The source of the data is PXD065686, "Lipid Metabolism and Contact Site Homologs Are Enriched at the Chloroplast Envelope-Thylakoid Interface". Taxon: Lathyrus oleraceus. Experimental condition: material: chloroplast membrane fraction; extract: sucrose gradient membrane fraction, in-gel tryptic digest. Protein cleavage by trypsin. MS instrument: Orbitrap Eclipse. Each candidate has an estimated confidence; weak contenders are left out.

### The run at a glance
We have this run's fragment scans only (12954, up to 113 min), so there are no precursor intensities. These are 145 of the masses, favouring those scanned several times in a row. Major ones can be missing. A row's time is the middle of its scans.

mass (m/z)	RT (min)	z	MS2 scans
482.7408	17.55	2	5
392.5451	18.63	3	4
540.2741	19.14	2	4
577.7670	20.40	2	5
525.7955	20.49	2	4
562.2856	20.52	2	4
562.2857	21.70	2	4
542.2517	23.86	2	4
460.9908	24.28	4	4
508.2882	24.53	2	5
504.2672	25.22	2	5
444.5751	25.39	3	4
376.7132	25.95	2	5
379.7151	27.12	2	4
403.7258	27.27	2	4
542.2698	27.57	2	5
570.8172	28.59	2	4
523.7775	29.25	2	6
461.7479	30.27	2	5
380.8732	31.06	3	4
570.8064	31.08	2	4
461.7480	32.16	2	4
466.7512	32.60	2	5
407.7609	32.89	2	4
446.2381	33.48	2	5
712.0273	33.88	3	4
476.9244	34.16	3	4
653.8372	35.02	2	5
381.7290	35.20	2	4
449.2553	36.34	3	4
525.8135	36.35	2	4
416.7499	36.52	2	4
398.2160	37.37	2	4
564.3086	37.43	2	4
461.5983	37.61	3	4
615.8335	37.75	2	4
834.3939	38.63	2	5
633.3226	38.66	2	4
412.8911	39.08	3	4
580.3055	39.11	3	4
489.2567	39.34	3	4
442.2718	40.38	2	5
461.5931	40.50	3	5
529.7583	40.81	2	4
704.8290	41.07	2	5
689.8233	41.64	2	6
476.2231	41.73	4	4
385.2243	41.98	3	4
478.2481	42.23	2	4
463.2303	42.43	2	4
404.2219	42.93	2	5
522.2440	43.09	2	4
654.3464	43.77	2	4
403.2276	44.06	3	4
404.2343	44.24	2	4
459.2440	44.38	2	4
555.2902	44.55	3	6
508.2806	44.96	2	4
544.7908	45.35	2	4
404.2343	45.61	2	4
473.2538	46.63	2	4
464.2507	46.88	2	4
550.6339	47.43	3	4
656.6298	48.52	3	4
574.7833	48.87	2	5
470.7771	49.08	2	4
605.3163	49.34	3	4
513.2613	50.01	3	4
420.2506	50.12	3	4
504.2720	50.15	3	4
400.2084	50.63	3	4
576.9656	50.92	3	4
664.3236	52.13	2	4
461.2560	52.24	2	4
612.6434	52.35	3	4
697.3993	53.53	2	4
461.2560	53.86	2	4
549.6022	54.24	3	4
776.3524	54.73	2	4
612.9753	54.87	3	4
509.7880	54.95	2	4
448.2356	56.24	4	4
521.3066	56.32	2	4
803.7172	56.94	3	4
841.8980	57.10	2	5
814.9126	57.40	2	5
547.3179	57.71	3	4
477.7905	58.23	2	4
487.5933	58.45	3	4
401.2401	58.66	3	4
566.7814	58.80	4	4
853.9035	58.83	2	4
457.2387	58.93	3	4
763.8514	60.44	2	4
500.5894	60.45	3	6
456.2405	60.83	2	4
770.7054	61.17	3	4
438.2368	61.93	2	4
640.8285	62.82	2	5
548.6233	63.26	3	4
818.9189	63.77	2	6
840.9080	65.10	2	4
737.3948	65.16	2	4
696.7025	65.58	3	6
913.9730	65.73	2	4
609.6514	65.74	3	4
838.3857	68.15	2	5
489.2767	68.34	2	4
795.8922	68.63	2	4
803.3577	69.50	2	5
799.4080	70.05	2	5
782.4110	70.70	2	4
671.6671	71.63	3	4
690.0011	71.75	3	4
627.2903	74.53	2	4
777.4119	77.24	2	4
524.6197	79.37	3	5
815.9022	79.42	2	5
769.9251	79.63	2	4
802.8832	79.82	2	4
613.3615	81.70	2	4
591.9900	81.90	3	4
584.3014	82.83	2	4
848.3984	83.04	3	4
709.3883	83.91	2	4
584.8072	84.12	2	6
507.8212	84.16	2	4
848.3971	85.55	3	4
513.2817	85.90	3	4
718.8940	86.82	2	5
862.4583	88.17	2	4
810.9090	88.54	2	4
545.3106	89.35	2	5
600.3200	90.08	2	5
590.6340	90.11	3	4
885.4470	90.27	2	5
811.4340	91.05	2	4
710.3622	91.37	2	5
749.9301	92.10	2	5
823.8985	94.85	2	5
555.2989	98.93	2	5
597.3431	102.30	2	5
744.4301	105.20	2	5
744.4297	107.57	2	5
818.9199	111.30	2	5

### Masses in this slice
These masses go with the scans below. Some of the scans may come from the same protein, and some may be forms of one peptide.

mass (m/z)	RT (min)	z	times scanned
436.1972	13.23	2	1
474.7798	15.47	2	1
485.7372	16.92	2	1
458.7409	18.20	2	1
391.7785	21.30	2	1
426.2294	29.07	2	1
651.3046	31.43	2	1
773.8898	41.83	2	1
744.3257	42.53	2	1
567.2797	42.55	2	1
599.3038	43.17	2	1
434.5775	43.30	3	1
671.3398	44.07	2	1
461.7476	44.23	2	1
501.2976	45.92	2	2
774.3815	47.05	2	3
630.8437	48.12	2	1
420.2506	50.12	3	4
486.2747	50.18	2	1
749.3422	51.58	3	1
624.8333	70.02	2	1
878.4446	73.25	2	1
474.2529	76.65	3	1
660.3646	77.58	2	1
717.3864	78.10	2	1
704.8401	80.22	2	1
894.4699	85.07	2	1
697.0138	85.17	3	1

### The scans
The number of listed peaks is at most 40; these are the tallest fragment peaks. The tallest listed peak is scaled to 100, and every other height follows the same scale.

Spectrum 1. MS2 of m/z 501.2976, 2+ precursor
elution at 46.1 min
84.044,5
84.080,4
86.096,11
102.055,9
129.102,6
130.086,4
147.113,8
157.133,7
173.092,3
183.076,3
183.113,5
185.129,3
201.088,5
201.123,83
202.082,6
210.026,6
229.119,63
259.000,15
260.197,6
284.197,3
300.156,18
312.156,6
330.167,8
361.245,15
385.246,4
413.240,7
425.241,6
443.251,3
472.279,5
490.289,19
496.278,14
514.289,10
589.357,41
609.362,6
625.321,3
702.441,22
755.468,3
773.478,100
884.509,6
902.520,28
Peptide: VEAIVETIK - high
Fragment assignments:
mz,ion
147.11,y1
260.20,y2
361.25,y3
490.29,y4
589.36,y5
702.44,y6
773.48,y7
902.52,y8
229.12,b2
300.16,b3
413.24,b4
129.10,y1-H2O
130.09,y1-NH3
472.28,y4-H2O
755.47,y7-H2O
884.51,y8-H2O
443.25,y8-NH3 2+
201.12,a2
385.25,a4
157.13,AI-CO internal
173.09,EA-CO internal
183.08,EA-H2O internal
185.13,AI internal
201.09,EA internal
284.20,AIV internal
312.16,VET-H2O internal
330.17,VET internal
84.04,imm(E-H2O)
84.08,imm(K-NH3)
86.10,imm(L/I)
102.06,imm(E)

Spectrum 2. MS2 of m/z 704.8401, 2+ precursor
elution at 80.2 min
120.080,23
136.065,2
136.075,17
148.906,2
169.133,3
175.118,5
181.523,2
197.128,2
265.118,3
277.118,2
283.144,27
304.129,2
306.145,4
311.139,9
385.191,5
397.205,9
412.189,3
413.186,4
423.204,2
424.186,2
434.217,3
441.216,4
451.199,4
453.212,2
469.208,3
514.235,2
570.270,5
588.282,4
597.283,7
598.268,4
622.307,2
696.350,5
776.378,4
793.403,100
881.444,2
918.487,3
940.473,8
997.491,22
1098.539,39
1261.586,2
Peptide: FYTGFPVYC(cam)VR - high
Fragment assignments:
mz,ion
175.12,y1
434.22,y3
597.28,y4
696.35,y5
793.40,y6
397.21,y6 2+
940.47,y7
997.49,y8
1098.54,y9
311.14,b2
412.19,b3
469.21,b4
776.38,y6-NH3
451.20,b4-H2O
598.27,b5-H2O
283.14,a2
441.22,a4
169.13,PV-CO internal
197.13,PV internal
265.12,YT internal
306.15,TGF internal
120.08,imm(F)
136.08,imm(Y)

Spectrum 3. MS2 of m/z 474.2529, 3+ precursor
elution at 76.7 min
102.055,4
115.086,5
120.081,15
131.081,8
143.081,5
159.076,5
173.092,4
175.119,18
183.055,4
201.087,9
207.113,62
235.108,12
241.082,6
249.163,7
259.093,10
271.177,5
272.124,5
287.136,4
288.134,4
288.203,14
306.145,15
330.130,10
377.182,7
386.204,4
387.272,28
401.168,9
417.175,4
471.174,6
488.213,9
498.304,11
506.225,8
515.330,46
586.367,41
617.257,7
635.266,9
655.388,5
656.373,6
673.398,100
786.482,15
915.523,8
Peptide: SFAAEEISAQVLR - high
Fragment assignments:
mz,ion
175.12,y1
288.20,y2
387.27,y3
515.33,y4
586.37,y5
673.40,y6
786.48,y7
915.52,y8
235.11,b2
306.15,b3
377.18,b4
506.23,b5
635.27,b6
271.18,y2-NH3
498.30,y4-NH3
655.39,y6-H2O
656.37,y6-NH3
288.13,b3-H2O
488.21,b5-H2O
617.26,b6-H2O
207.11,a2
115.09,AA-CO internal
131.08,SA-CO internal
143.08,AA internal
159.08,SA internal
173.09,AE-CO internal
201.09,AE internal
241.08,EE-H2O internal
259.09,EE internal
272.12,AAE internal
287.14,SAQ internal
330.13,AEE internal
386.20,SAQV internal
401.17,AAEE internal
102.06,imm(E)
120.08,imm(F)

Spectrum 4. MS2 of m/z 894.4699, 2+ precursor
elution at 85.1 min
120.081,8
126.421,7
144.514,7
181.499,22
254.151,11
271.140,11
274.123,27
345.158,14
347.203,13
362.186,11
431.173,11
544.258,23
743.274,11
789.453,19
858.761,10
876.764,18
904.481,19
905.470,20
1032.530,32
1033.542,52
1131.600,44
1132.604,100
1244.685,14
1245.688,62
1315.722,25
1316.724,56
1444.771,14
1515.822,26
Peptide: LC(cam)AQAIVQDSELLTAR - high
Fragment assignments:
mz,ion
347.20,y3
789.45,y7
904.48,y8
1032.53,y9
1131.60,y10
1244.69,y11
1315.72,y12
274.12,b2
345.16,b3
544.26,b5
271.14,AQA internal
431.17,C(cam)AQA internal

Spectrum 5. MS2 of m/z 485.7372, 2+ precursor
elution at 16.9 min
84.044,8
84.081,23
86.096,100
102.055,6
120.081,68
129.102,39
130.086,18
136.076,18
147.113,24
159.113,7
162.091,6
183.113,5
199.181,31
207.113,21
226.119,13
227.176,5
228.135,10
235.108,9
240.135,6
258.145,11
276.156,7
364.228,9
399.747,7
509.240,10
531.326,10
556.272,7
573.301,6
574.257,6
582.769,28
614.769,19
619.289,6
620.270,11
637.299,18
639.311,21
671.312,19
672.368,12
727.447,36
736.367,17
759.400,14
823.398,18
Peptide: FSVQM(ox)NTK - high
Fragment assignments:
mz,ion
147.11,y1
509.24,y4
637.30,y5
736.37,y6
823.40,y7
235.11,b2
129.10,y1-H2O
130.09,y1-NH3
573.30,y5-CH4SO
619.29,y5-H2O
620.27,y5-NH3
672.37,y6-CH4SO
759.40,y7-CH4SO
207.11,a2
84.04,imm(Q-NH3)
84.08,imm(K-NH3)
120.08,imm(F)

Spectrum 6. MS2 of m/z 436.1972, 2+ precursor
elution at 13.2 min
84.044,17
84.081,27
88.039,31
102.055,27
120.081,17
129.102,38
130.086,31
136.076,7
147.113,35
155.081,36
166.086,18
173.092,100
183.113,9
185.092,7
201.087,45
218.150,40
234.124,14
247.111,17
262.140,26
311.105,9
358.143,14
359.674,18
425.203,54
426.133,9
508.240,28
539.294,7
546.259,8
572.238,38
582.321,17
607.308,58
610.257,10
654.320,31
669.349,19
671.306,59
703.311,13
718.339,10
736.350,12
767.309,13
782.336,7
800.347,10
Peptide: AEVM(ox)YDK - high
Fragment assignments:
mz,ion
147.11,y1
262.14,y2
425.20,y3
572.24,y4
671.31,y5
800.35,y6
201.09,b2
610.26,b5
129.10,y1-H2O
130.09,y1-NH3
508.24,y4-CH4SO
607.31,y5-CH4SO
736.35,y6-CH4SO
782.34,y6-H2O
546.26,b5-CH4SO
173.09,a2
247.11,VM(ox) internal
311.11,M(ox)Y internal
426.13,M(ox)YD internal
84.04,imm(E-H2O)
84.08,imm(K-NH3)
88.04,imm(D)
102.06,imm(E)
136.08,imm(Y)

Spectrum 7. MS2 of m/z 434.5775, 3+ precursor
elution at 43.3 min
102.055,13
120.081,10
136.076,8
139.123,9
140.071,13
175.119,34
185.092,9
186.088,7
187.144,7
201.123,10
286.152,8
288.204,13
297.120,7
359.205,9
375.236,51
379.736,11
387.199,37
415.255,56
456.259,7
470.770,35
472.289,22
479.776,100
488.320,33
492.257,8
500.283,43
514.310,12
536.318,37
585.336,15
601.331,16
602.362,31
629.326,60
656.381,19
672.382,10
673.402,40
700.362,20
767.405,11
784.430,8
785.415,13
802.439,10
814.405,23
Peptide: RETIEANLSLR - high
Fragment assignments:
mz,ion
175.12,y1
288.20,y2
375.24,y3
488.32,y4
602.36,y5
673.40,y6
802.44,y7
286.15,b2
387.20,b3
500.28,b4
629.33,b5
700.36,b6
814.41,b7
585.34,y5-NH3
784.43,y7-H2O
785.42,y7-NH3
359.21,a3
472.29,a4
601.33,a5
186.09,AN internal
201.12,LS internal
102.06,imm(E)

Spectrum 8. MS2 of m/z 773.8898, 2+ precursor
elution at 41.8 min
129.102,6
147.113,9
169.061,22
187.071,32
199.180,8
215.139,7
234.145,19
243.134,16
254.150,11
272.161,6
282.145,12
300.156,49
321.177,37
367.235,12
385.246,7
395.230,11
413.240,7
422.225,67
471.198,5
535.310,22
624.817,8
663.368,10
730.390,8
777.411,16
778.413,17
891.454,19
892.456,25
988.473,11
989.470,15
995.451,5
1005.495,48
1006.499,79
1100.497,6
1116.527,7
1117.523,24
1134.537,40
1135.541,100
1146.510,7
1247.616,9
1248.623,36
Peptide: EGLLENNNQITSSK - high
Fragment assignments:
mz,ion
147.11,y1
234.15,y2
321.18,y3
422.23,y4
535.31,y5
663.37,y6
777.41,y7
891.45,y8
1005.50,y9
1134.54,y10
1247.62,y11
187.07,b2
300.16,b3
413.24,b4
129.10,y1-H2O
988.47,y9-NH3
1116.53,y10-H2O
1117.52,y10-NH3
169.06,b2-H2O
282.15,b3-H2O
395.23,b4-H2O
995.45,b9-NH3
272.16,a3
385.25,a4
215.14,IT internal
243.13,LE internal
471.20,NNNQ internal

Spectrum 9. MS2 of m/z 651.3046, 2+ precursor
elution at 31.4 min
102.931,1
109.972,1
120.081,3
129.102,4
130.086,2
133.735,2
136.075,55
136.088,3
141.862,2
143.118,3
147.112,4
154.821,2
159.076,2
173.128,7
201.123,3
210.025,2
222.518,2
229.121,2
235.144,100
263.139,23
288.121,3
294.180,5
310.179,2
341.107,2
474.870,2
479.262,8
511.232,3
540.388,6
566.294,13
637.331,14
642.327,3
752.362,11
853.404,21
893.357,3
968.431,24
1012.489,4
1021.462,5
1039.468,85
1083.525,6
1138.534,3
Peptide: YVADTDASGQFK - high
Fragment assignments:
mz,ion
147.11,y1
294.18,y2
479.26,y4
566.29,y5
637.33,y6
752.36,y7
853.40,y8
968.43,y9
1039.47,y10
1138.53,y11
263.14,b2
129.10,y1-H2O
130.09,y1-NH3
1021.46,y10-H2O
511.23,y10-H2O 2+
235.14,a2
159.08,AS internal
288.12,ADT internal
120.08,imm(F)
136.08,imm(Y)

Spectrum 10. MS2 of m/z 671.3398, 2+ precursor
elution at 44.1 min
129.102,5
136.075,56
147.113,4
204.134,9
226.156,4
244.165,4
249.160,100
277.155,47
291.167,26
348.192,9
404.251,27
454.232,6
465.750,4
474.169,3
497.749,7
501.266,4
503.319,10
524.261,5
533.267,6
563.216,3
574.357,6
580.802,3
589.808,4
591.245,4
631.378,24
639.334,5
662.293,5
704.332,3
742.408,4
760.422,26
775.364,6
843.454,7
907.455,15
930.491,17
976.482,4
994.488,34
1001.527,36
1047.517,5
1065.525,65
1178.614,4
Peptide: YLASM(ox)EGAVLSGK - high
Fragment assignments:
mz,ion
147.11,y1
204.13,y2
291.17,y3
404.25,y4
503.32,y5
574.36,y6
631.38,y7
760.42,y8
907.46,y9
454.23,y9 2+
994.49,y10
497.75,y10 2+
1065.53,y11
533.27,y11 2+
1178.61,y12
589.81,y12 2+
277.16,b2
348.19,b3
129.10,y1-H2O
742.41,y8-H2O
843.45,y9-CH4SO
930.49,y10-CH4SO
976.48,y10-H2O
465.75,y10-CH4SO 2+
1001.53,y11-CH4SO
1047.52,y11-H2O
501.27,y11-CH4SO 2+
524.26,y11-H2O 2+
580.80,y12-H2O 2+
775.36,b8-CH4SO
249.16,a2
136.08,imm(Y)

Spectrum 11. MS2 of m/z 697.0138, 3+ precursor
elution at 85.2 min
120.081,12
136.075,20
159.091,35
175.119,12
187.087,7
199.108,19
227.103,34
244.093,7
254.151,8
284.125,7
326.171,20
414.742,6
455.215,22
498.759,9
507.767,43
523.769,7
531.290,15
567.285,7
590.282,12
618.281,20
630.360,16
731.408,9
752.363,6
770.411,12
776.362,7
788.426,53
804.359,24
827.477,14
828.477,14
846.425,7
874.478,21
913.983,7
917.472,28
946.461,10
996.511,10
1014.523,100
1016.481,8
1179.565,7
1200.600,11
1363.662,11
Peptide: ASIPEVEYWPEGTVEQVR - high
Fragment assignments:
mz,ion
175.12,y1
531.29,y4
630.36,y5
731.41,y6
788.43,y7
917.47,y8
1014.52,y9
507.77,y9 2+
1200.60,y10
1363.66,y11
770.41,y7-H2O
996.51,y9-H2O
498.76,y9-H2O 2+
254.15,b3-H2O
199.11,PE-CO internal
227.10,PE internal
284.13,PEG internal
326.17,PEV internal
455.22,PEVE internal
618.28,PEVEY internal
804.36,PEVEYW internal
136.08,imm(Y)
159.09,imm(W)

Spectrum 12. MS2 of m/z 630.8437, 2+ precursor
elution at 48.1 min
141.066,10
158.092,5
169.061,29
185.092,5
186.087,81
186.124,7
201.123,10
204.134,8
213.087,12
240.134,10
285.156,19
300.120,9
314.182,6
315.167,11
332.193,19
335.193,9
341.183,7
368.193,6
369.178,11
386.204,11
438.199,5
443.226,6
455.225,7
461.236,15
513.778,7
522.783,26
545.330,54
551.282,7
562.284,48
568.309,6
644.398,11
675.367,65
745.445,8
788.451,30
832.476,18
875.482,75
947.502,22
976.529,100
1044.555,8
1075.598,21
Peptide: ANVTSIITEQGK - high
Fragment assignments:
mz,ion
204.13,y2
332.19,y3
461.24,y4
562.28,y5
675.37,y6
788.45,y7
875.48,y8
976.53,y9
1075.60,y10
186.09,b2
285.16,b3
386.20,b4
186.12,y2-H2O
314.18,y3-H2O
315.17,y3-NH3
443.23,y4-H2O
169.06,b2-NH3
368.19,b4-H2O
369.18,b4-NH3
455.23,b5-H2O
568.31,b6-H2O
158.09,a2
201.12,VT internal

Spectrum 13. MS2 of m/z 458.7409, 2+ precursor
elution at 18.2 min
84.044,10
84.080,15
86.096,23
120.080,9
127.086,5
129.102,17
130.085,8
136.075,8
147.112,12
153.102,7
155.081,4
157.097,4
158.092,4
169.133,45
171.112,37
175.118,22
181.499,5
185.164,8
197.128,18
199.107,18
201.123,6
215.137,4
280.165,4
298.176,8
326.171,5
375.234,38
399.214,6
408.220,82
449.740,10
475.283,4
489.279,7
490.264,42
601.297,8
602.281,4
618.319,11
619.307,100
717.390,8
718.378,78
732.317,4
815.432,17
Peptide: TPVEN(deam)SLR - high
Fragment assignments:
mz,ion
175.12,y1
375.23,y3
490.26,y4
619.31,y5
718.38,y6
815.43,y7
408.22,y7 2+
199.11,b2
298.18,b3
158.09,y1-NH3
601.30,y5-H2O
602.28,y5-NH3
399.21,y7-H2O 2+
280.17,b3-H2O
171.11,a2
449.74,parent-H2O 2+
169.13,PV-CO internal
197.13,PV internal
201.12,SL internal
326.17,PVE internal
84.04,imm(E-H2O)
86.10,imm(L/I)

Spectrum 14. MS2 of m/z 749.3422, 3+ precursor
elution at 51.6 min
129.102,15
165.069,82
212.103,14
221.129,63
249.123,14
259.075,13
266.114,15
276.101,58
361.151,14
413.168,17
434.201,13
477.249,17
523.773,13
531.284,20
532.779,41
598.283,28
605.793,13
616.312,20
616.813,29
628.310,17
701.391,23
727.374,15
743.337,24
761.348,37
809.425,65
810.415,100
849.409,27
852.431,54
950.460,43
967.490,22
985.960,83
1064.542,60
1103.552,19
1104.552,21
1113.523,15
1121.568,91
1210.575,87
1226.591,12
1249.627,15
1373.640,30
Peptide: M(ox)QPDAEGKYPYTGSLDC(cam)AVK - fairly high
Fragment assignments:
mz,ion
477.25,y4
849.41,y8
950.46,y9
1113.52,y10
1210.58,y11
605.79,y11 2+
1373.64,y12
985.96,y18 2+
276.10,b2
129.10,y1-H2O
212.10,b2-CH4SO
259.08,b2-NH3
743.34,parent-H2O 3+
413.17,PDAE internal
598.28,PDAEGK internal

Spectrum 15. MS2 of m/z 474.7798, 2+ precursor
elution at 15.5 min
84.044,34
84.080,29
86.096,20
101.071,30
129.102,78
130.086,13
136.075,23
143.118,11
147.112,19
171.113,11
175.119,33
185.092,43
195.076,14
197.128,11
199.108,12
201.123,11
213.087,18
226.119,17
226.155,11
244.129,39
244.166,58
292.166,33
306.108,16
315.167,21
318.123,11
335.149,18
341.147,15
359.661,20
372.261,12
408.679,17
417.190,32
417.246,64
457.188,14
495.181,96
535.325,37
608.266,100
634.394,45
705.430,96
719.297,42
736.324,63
Peptide: SGVAVYKPK - high
Fragment assignments:
mz,ion
147.11,y1
244.17,y2
372.26,y3
535.33,y4
634.39,y5
705.43,y6
244.13,b3
315.17,b4
129.10,y1-H2O
130.09,y1-NH3
226.16,y2-H2O
226.12,b3-H2O
84.08,imm(K-NH3)
136.08,imm(Y)

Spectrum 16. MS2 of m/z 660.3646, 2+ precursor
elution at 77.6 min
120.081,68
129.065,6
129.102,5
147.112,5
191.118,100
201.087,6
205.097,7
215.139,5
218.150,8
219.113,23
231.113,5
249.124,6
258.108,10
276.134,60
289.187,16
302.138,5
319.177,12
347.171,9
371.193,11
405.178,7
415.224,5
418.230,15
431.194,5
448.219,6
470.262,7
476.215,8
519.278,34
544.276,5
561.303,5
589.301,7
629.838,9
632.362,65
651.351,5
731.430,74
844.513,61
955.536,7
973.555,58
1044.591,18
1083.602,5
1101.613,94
Peptide: AFGAELVLTEAAK - high
Fragment assignments:
mz,ion
147.11,y1
218.15,y2
289.19,y3
418.23,y4
519.28,y5
632.36,y6
731.43,y7
844.51,y8
973.56,y9
1044.59,y10
1101.61,y11
219.11,b2
276.13,b3
347.17,b4
476.22,b5
589.30,b6
129.10,y1-H2O
1083.60,y11-H2O
191.12,a2
319.18,a4
448.22,a5
561.30,a6
129.07,GA internal
201.09,AE internal
205.10,FG internal
215.14,LT internal
258.11,GAE internal
371.19,GAEL internal
405.18,FGAE internal
120.08,imm(F)

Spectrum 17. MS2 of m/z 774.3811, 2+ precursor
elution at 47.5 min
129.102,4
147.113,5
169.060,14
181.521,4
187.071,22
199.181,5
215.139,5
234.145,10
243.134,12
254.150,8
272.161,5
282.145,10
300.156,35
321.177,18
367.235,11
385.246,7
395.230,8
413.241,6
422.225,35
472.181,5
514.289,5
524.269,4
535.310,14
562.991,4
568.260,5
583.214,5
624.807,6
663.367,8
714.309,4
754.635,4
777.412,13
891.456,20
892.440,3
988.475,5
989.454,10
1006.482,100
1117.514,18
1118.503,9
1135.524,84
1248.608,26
Relative to scan 8, this peptide measures about 0.98 Da heavier. The peaks in common include scan 8's y1, y2, y3, y4, y5, y6, y7 and y8. Shifted by that mass: that scan's y9 to 1006.48, y10 to 1135.52, y11 to 1248.61.
Peptide: EGLLEN(deam)NNQITSSK - medium; or EGLLENN(deam)NQITSSK - very low
The site of the modification is ambiguous.
Fragment assignments (first sequence):
mz,ion
147.11,y1
234.15,y2
321.18,y3
422.23,y4
535.31,y5
663.37,y6
777.41,y7
891.46,y8
1006.48,y9
1135.52,y10
568.26,y10 2+
1248.61,y11
624.81,y11 2+
187.07,b2
300.16,b3
413.24,b4
129.10,y1-H2O
988.48,y9-H2O
989.45,y9-NH3
1117.51,y10-H2O
1118.50,y10-NH3
169.06,b2-H2O
282.15,b3-H2O
395.23,b4-H2O
524.27,b5-H2O
272.16,a3
385.25,a4
215.14,IT internal
243.13,LE internal
472.18,N(deam)NNQ internal

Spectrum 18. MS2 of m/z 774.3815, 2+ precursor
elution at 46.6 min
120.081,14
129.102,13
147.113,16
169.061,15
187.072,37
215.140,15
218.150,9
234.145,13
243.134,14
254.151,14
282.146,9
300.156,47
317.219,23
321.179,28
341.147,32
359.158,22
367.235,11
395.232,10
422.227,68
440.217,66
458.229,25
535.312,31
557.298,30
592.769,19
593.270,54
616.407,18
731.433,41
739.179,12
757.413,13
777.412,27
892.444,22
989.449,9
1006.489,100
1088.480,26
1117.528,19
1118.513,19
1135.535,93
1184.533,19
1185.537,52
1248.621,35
Compared with scan 8, the neutral mass is about 0.98 Da heavier. Recurring here: that scan's b2, b3, y1, y2, y3, y4, y5 and y7. Moved by the same mass: that scan's y8 to 892.44, y9 to 1006.49, y10 to 1135.54, y11 to 1248.62.
Peptide: EGLLENN(deam)NQITSSK - fairly high
Fragment assignments:
mz,ion
147.11,y1
234.15,y2
321.18,y3
422.23,y4
535.31,y5
777.41,y7
892.44,y8
1006.49,y9
1135.54,y10
1248.62,y11
187.07,b2
300.16,b3
129.10,y1-H2O
989.45,y9-NH3
1117.53,y10-H2O
1118.51,y10-NH3
169.06,b2-H2O
282.15,b3-H2O
395.23,b4-H2O
215.14,IT internal
243.13,LE internal

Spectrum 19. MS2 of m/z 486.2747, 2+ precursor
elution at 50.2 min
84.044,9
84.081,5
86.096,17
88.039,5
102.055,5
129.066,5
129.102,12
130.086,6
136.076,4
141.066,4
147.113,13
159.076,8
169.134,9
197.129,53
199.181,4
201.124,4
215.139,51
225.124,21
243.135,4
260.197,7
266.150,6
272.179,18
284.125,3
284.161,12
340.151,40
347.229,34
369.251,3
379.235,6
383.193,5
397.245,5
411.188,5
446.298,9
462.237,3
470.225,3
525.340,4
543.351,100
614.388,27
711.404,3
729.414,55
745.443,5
Peptide: ELDAPVSLK - high
Fragment assignments:
mz,ion
147.11,y1
260.20,y2
347.23,y3
446.30,y4
543.35,y5
272.18,y5 2+
614.39,y6
729.41,y7
243.14,b2
129.10,y1-H2O
130.09,y1-NH3
525.34,y5-H2O
711.40,y7-H2O
225.12,b2-H2O
340.15,b3-H2O
411.19,b4-H2O
102.06,a1
215.14,a2
169.13,PV-CO internal
197.13,PV internal
201.12,SL internal
266.15,PVS-H2O internal
284.13,DAP internal
284.16,PVS internal
383.19,DAPV internal
397.25,PVSL internal
84.04,imm(E-H2O)
84.08,imm(K-NH3)
86.10,imm(L/I)
88.04,imm(D)

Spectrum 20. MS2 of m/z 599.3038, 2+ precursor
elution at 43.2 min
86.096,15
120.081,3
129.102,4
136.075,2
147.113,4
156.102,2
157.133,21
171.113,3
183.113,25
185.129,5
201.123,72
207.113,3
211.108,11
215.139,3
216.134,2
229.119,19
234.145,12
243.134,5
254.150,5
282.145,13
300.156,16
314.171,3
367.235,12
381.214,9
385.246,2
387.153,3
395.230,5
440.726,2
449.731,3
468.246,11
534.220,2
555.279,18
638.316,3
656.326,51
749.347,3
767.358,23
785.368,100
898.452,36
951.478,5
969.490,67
Peptide: EVAIETSSFSK - high
Fragment assignments:
mz,ion
147.11,y1
234.15,y2
381.21,y3
468.25,y4
555.28,y5
656.33,y6
785.37,y7
898.45,y8
449.73,y8 2+
969.49,y9
229.12,b2
300.16,b3
129.10,y1-H2O
216.13,y2-H2O
638.32,y6-H2O
767.36,y7-H2O
440.73,y8-H2O 2+
951.48,y9-H2O
211.11,b2-H2O
282.15,b3-H2O
395.23,b4-H2O
201.12,a2
157.13,AI-CO internal
171.11,VA internal
185.13,AI internal
215.14,IE-CO internal
243.13,IE internal
314.17,AIE internal
86.10,imm(L/I)
120.08,imm(F)

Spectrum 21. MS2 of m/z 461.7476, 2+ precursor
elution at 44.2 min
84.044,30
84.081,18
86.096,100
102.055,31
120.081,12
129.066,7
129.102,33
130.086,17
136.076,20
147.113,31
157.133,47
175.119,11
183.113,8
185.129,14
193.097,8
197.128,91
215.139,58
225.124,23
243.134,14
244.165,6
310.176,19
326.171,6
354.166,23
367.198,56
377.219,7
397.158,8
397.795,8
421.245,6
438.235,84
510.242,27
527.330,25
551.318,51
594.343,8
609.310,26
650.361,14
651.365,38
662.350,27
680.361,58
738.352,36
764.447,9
Peptide: ELELAGYK - high
Fragment assignments:
mz,ion
147.11,y1
310.18,y2
367.20,y3
438.24,y4
551.32,y5
680.36,y6
243.13,b2
129.10,y1-H2O
130.09,y1-NH3
662.35,y6-H2O
225.12,b2-H2O
354.17,b3-H2O
102.06,a1
215.14,a2
129.07,AG internal
157.13,LA-CO internal
185.13,LA internal
84.04,imm(E-H2O)
84.08,imm(K-NH3)
86.10,imm(L/I)
136.08,imm(Y)

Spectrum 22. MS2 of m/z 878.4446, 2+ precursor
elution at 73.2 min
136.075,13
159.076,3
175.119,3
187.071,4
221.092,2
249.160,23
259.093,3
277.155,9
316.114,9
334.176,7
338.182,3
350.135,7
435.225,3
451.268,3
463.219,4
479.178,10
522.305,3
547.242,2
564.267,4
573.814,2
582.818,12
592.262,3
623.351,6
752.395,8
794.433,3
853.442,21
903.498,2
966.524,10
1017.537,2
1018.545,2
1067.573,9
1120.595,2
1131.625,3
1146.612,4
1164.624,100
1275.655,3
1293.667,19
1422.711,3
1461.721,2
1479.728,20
Peptide: IYGEEPTLTETALYR - high
Fragment assignments:
mz,ion
175.12,y1
338.18,y2
451.27,y3
522.31,y4
623.35,y5
752.40,y6
853.44,y7
966.52,y8
1067.57,y9
1164.62,y10
582.82,y10 2+
1293.67,y11
1422.71,y12
1479.73,y13
277.16,b2
334.18,b3
463.22,b4
592.26,b5
1146.61,y10-H2O
573.81,y10-H2O 2+
1275.66,y11-H2O
1461.72,y13-H2O
249.16,a2
435.23,a4
564.27,a5
159.08,GE-CO internal
187.07,GE internal
221.09,YG internal
259.09,EE internal
316.11,GEE internal
350.14,YGE internal
479.18,YGEE internal
136.08,imm(Y)

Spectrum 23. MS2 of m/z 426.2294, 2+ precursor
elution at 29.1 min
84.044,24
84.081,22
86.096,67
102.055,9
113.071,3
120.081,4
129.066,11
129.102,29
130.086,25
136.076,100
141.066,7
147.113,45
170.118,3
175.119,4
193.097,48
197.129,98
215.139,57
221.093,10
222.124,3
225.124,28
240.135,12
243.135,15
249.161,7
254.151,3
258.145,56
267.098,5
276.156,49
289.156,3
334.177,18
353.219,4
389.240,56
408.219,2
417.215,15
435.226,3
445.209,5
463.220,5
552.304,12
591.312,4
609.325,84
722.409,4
Peptide: ELGYIEK - high
Fragment assignments:
mz,ion
147.11,y1
276.16,y2
389.24,y3
552.30,y4
609.33,y5
722.41,y6
243.14,b2
463.22,b4
129.10,y1-H2O
130.09,y1-NH3
258.15,y2-H2O
591.31,y5-H2O
225.12,b2-H2O
445.21,b4-H2O
102.06,a1
215.14,a2
435.23,a4
193.10,GY-CO internal
221.09,GY internal
334.18,LGY internal
84.04,imm(E-H2O)
84.08,imm(K-NH3)
86.10,imm(L/I)
136.08,imm(Y)

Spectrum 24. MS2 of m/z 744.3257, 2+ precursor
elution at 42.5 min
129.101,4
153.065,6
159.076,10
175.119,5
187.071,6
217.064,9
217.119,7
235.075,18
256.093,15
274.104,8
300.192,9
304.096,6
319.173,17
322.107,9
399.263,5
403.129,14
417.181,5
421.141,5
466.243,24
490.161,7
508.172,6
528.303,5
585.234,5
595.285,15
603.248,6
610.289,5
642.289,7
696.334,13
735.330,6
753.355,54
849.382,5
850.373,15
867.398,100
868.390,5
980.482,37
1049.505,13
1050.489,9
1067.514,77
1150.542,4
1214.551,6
Peptide: DASM(ox)SLNGTEFGSR - high
Fragment assignments:
mz,ion
175.12,y1
319.17,y3
466.24,y4
595.29,y5
696.33,y6
753.36,y7
867.40,y8
980.48,y9
1067.51,y10
1214.55,y11
187.07,b2
274.10,b3
421.14,b4
508.17,b5
849.38,y8-H2O
850.37,y8-NH3
1049.51,y10-H2O
1050.49,y10-NH3
642.29,y12-H2O 2+
256.09,b3-H2O
403.13,b4-H2O
490.16,b5-H2O
603.25,b6-H2O
159.08,a2
217.06,SM(ox)-H2O internal
235.08,SM(ox) internal
304.10,SM(ox)S-H2O internal
322.11,SM(ox)S internal

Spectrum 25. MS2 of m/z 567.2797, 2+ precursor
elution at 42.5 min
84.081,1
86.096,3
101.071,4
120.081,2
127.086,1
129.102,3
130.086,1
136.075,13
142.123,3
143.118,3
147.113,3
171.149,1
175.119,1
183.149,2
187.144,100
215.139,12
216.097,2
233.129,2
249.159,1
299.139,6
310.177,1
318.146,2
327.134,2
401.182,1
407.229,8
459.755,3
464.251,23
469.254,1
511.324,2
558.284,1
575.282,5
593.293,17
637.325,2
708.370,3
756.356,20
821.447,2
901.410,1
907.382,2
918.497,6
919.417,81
Peptide: TIYYEGPYK - high
Fragment assignments:
mz,ion
147.11,y1
310.18,y2
407.23,y3
464.25,y4
593.29,y5
756.36,y6
919.42,y7
215.14,b2
129.10,y1-H2O
130.09,y1-NH3
575.28,y5-H2O
901.41,y7-H2O
187.14,a2
299.14,YY-CO internal
318.15,GPY internal
327.13,YY internal
84.08,imm(K-NH3)
86.10,imm(L/I)
136.08,imm(Y)

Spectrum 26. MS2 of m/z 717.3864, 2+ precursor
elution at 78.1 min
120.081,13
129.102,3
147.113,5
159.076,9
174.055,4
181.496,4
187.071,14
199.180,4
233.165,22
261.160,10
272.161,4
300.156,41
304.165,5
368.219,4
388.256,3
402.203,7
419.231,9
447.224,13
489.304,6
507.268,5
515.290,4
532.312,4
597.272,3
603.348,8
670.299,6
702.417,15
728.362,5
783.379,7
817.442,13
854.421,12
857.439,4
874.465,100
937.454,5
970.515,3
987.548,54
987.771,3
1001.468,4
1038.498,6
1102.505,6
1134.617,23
Peptide: GELFLGDVNTQLK - high
Fragment assignments:
mz,ion
147.11,y1
388.26,y3
489.30,y4
603.35,y5
702.42,y6
817.44,y7
874.47,y8
987.55,y9
1134.62,y10
187.07,b2
300.16,b3
447.22,b4
129.10,y1-H2O
857.44,y8-NH3
970.52,y9-NH3
159.08,a2
272.16,a3
419.23,a4
233.17,LF-CO internal
261.16,LF internal
120.08,imm(F)

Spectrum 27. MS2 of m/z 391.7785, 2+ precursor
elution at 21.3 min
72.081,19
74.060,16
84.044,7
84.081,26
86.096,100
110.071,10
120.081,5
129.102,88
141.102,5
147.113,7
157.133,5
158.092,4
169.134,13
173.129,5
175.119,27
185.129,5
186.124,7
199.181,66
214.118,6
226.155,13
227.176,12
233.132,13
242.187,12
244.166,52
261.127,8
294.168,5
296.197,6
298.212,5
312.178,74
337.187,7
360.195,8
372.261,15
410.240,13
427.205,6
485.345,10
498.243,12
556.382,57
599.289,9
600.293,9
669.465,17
Peptide: LLALKPK - high
Fragment assignments:
mz,ion
147.11,y1
244.17,y2
372.26,y3
485.35,y4
556.38,y5
669.47,y6
227.18,b2
298.21,b3
129.10,y1-H2O
226.16,y2-H2O
199.18,a2
157.13,LA-CO internal
185.13,LA internal
242.19,LK internal
84.08,imm(K-NH3)
86.10,imm(L/I)
Apparently also in the isolation window: M(ox)LVNVTADHR [z=3] - y1 175.12, b2 261.13, y2 312.18, b3 360.20, y3 427.21, y4 498.24, y5 599.29

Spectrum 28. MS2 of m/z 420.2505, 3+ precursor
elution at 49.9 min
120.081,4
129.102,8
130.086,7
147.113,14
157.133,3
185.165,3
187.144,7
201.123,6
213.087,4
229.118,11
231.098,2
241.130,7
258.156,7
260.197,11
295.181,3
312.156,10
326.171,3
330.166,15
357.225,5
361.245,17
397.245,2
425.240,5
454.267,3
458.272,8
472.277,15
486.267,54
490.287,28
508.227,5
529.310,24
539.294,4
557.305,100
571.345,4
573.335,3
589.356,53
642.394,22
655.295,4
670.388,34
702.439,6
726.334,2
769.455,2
Compared with scan 1, this peptide measures about 257.15 Da heavier. Recurring here: that scan's y1, y2, y3, y4, y5 and y6. Moved by the same mass: scan 1's b2 to 486.27 (b4 here), b3 to 557.31 (b5 here), b4 to 670.39 (b6 here).
Peptide: TRVEAIVETIK - high
Fragment assignments:
mz,ion
147.11,y1
260.20,y2
361.25,y3
490.29,y4
589.36,y5
295.18,y5 2+
702.44,y6
258.16,b2
357.23,b3
486.27,b4
557.31,b5
670.39,b6
769.46,b7
129.10,y1-H2O
130.09,y1-NH3
472.28,y4-H2O
571.35,y5-H2O
241.13,b2-NH3
539.29,b5-H2O
458.27,a4
529.31,a5
642.39,a6
201.12,VE-CO internal
213.09,ET-H2O internal
229.12,VE internal
231.10,ET internal
312.16,VET-H2O internal
330.17,VET internal

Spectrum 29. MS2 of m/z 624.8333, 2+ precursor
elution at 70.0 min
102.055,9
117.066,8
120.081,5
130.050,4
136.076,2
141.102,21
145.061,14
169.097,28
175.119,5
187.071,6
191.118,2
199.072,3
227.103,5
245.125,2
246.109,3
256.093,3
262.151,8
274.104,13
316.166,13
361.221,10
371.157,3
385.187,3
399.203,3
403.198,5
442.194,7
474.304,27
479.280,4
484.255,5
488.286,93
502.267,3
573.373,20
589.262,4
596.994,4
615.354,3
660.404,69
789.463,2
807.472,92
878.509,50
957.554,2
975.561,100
Peptide: SGEPAFSVLVSR - high
Fragment assignments:
mz,ion
175.12,y1
262.15,y2
361.22,y3
474.30,y4
573.37,y5
660.40,y6
807.47,y7
878.51,y8
975.56,y9
488.29,y9 2+
145.06,b2
274.10,b3
371.16,b4
442.19,b5
589.26,b6
245.13,y2-NH3
789.46,y7-H2O
957.55,y9-H2O
479.28,y9-H2O 2+
256.09,b3-H2O
117.07,a2
246.11,a3
141.10,PA-CO internal
169.10,PA internal
187.07,GE internal
227.10,EP internal
316.17,PAF internal
403.20,PAFS internal
502.27,PAFSV internal
615.35,PAFSVL internal
102.06,imm(E)
120.08,imm(F)

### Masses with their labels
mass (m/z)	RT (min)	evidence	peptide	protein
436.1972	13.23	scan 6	AEVM(ox)YDK	Small ribosomal subunit protein cS22 (A0A9D4WWD3)
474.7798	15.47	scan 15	SGVAVYKPK	Protein LOW PSII ACCUMULATION 3 (A0A9D4W0I5)
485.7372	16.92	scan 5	FSVQM(ox)NTK	RRM domain-containing protein (A0A9D5AYW5)
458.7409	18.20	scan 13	TPVEN(deam)SLR	HSP70
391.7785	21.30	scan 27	LLALKPK	Enoyl reductase (ER) domain-containing protein (A0A9D4XEI3)
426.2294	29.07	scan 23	ELGYIEK	Protein LOW PSII ACCUMULATION 3 (A0A9D4W0I5)
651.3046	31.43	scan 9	YVADTDASGQFK	Protein root UVB sensitive 6 (A0A9D4X413)
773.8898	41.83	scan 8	EGLLENNNQITSSK	Protein RETICULATA-RELATED 3 (A0A9D4XWY1)
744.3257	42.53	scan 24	DASM(ox)SLNGTEFGSR	RRM domain-containing protein (A0A9D5AYW5)
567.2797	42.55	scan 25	TIYYEGPYK	RRM domain-containing protein (A0A9D5AYW5)
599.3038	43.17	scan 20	EVAIETSSFSK	Aminotransferase class I/classII large domain-containing protein (A0A9D4ZXV3)
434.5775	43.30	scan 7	RETIEANLSLR	atpE
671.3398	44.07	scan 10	YLASM(ox)EGAVLSGK	Phytoene dehydrogenase (A0A9D4WQ12)
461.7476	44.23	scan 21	ELELAGYK	Phosphoglycolate phosphatase 1A (A0A9D5AZV8)
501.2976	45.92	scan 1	VEAIVETIK	atpE
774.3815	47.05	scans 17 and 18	EGLLENN(deam)NQITSSK	Protein RETICULATA-RELATED 3 (A0A9D4XWY1)
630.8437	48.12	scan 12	ANVTSIITEQGK	prolycopene isomerase (A0A9D4W8L5)
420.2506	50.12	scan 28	TRVEAIVETIK	atpE
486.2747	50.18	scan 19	ELDAPVSLK	Calnexin homolog (A0A9D4WNC7)
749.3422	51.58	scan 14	M(ox)QPDAEGKYPYTGSLDC(cam)AVK	Uncharacterized protein (A0A9D4ZU85)
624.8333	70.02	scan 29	SGEPAFSVLVSR	GABA/polyamine transporter (A0A9D4WX84)
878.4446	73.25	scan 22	IYGEEPTLTETALYR	Protein PLASTID TRANSCRIPTIONALLY ACTIVE 12 (A0A9D5H068)
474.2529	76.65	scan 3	SFAAEEISAQVLR	HSP70
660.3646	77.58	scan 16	AFGAELVLTEAAK	Cysteine synthase (A0A9D4VMZ2)
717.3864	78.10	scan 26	GELFLGDVNTQLK	POR1
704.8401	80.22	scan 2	FYTGFPVYC(cam)VR	Uncharacterized protein (A0A9D4ZU85)
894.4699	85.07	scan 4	LC(cam)AQAIVQDSELLTAR	Phytoene dehydrogenase (A0A9D4WQ12)
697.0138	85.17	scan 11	ASIPEVEYWPEGTVEQVR	Protein PLASTID TRANSCRIPTIONALLY ACTIVE 12 (A0A9D5H068)

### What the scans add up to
- Scans 1, 7 and 28: 3 peptides of ATP synthase epsilon chain, chloroplastic (atpE, P05039). These scans cover residues 110-120 and 124-134 of its 137 residues.
- Scans 2 and 14: 2 peptides of Uncharacterized protein (KIW84_071829, A0A9D4ZU85). These scans cover residues 239-258 and 268-278 of its 302 residues.
- Scans 3 and 13: 2 peptides of Stromal 70 kDa heat shock-related protein, chloroplastic (HSP70, Q02028). These scans cover residues 175-187 and 379-386 of its 706 residues.
- Scans 4 and 10: 2 peptides of Phytoene dehydrogenase (KIW84_052927, A0A9D4WQ12). These scans cover residues 543-571 of its 582 residues.
- Scans 5, 24 and 25: 3 peptides of RRM domain-containing protein (KIW84_030064, A0A9D5AYW5). These scans cover residues 161-168, 183-191 and 245-258 of its 271 residues.
- Scans 11 and 22: 2 peptides of Protein PLASTID TRANSCRIPTIONALLY ACTIVE 12 (KIW84_015143, A0A9D5H068). These scans cover residues 96-113 and 261-275 of its 536 residues.
- Scans 15 and 23: 2 peptides of Protein LOW PSII ACCUMULATION 3 (KIW84_076939, A0A9D4W0I5). These scans cover residues 64-72 and 221-227 of its 377 residues.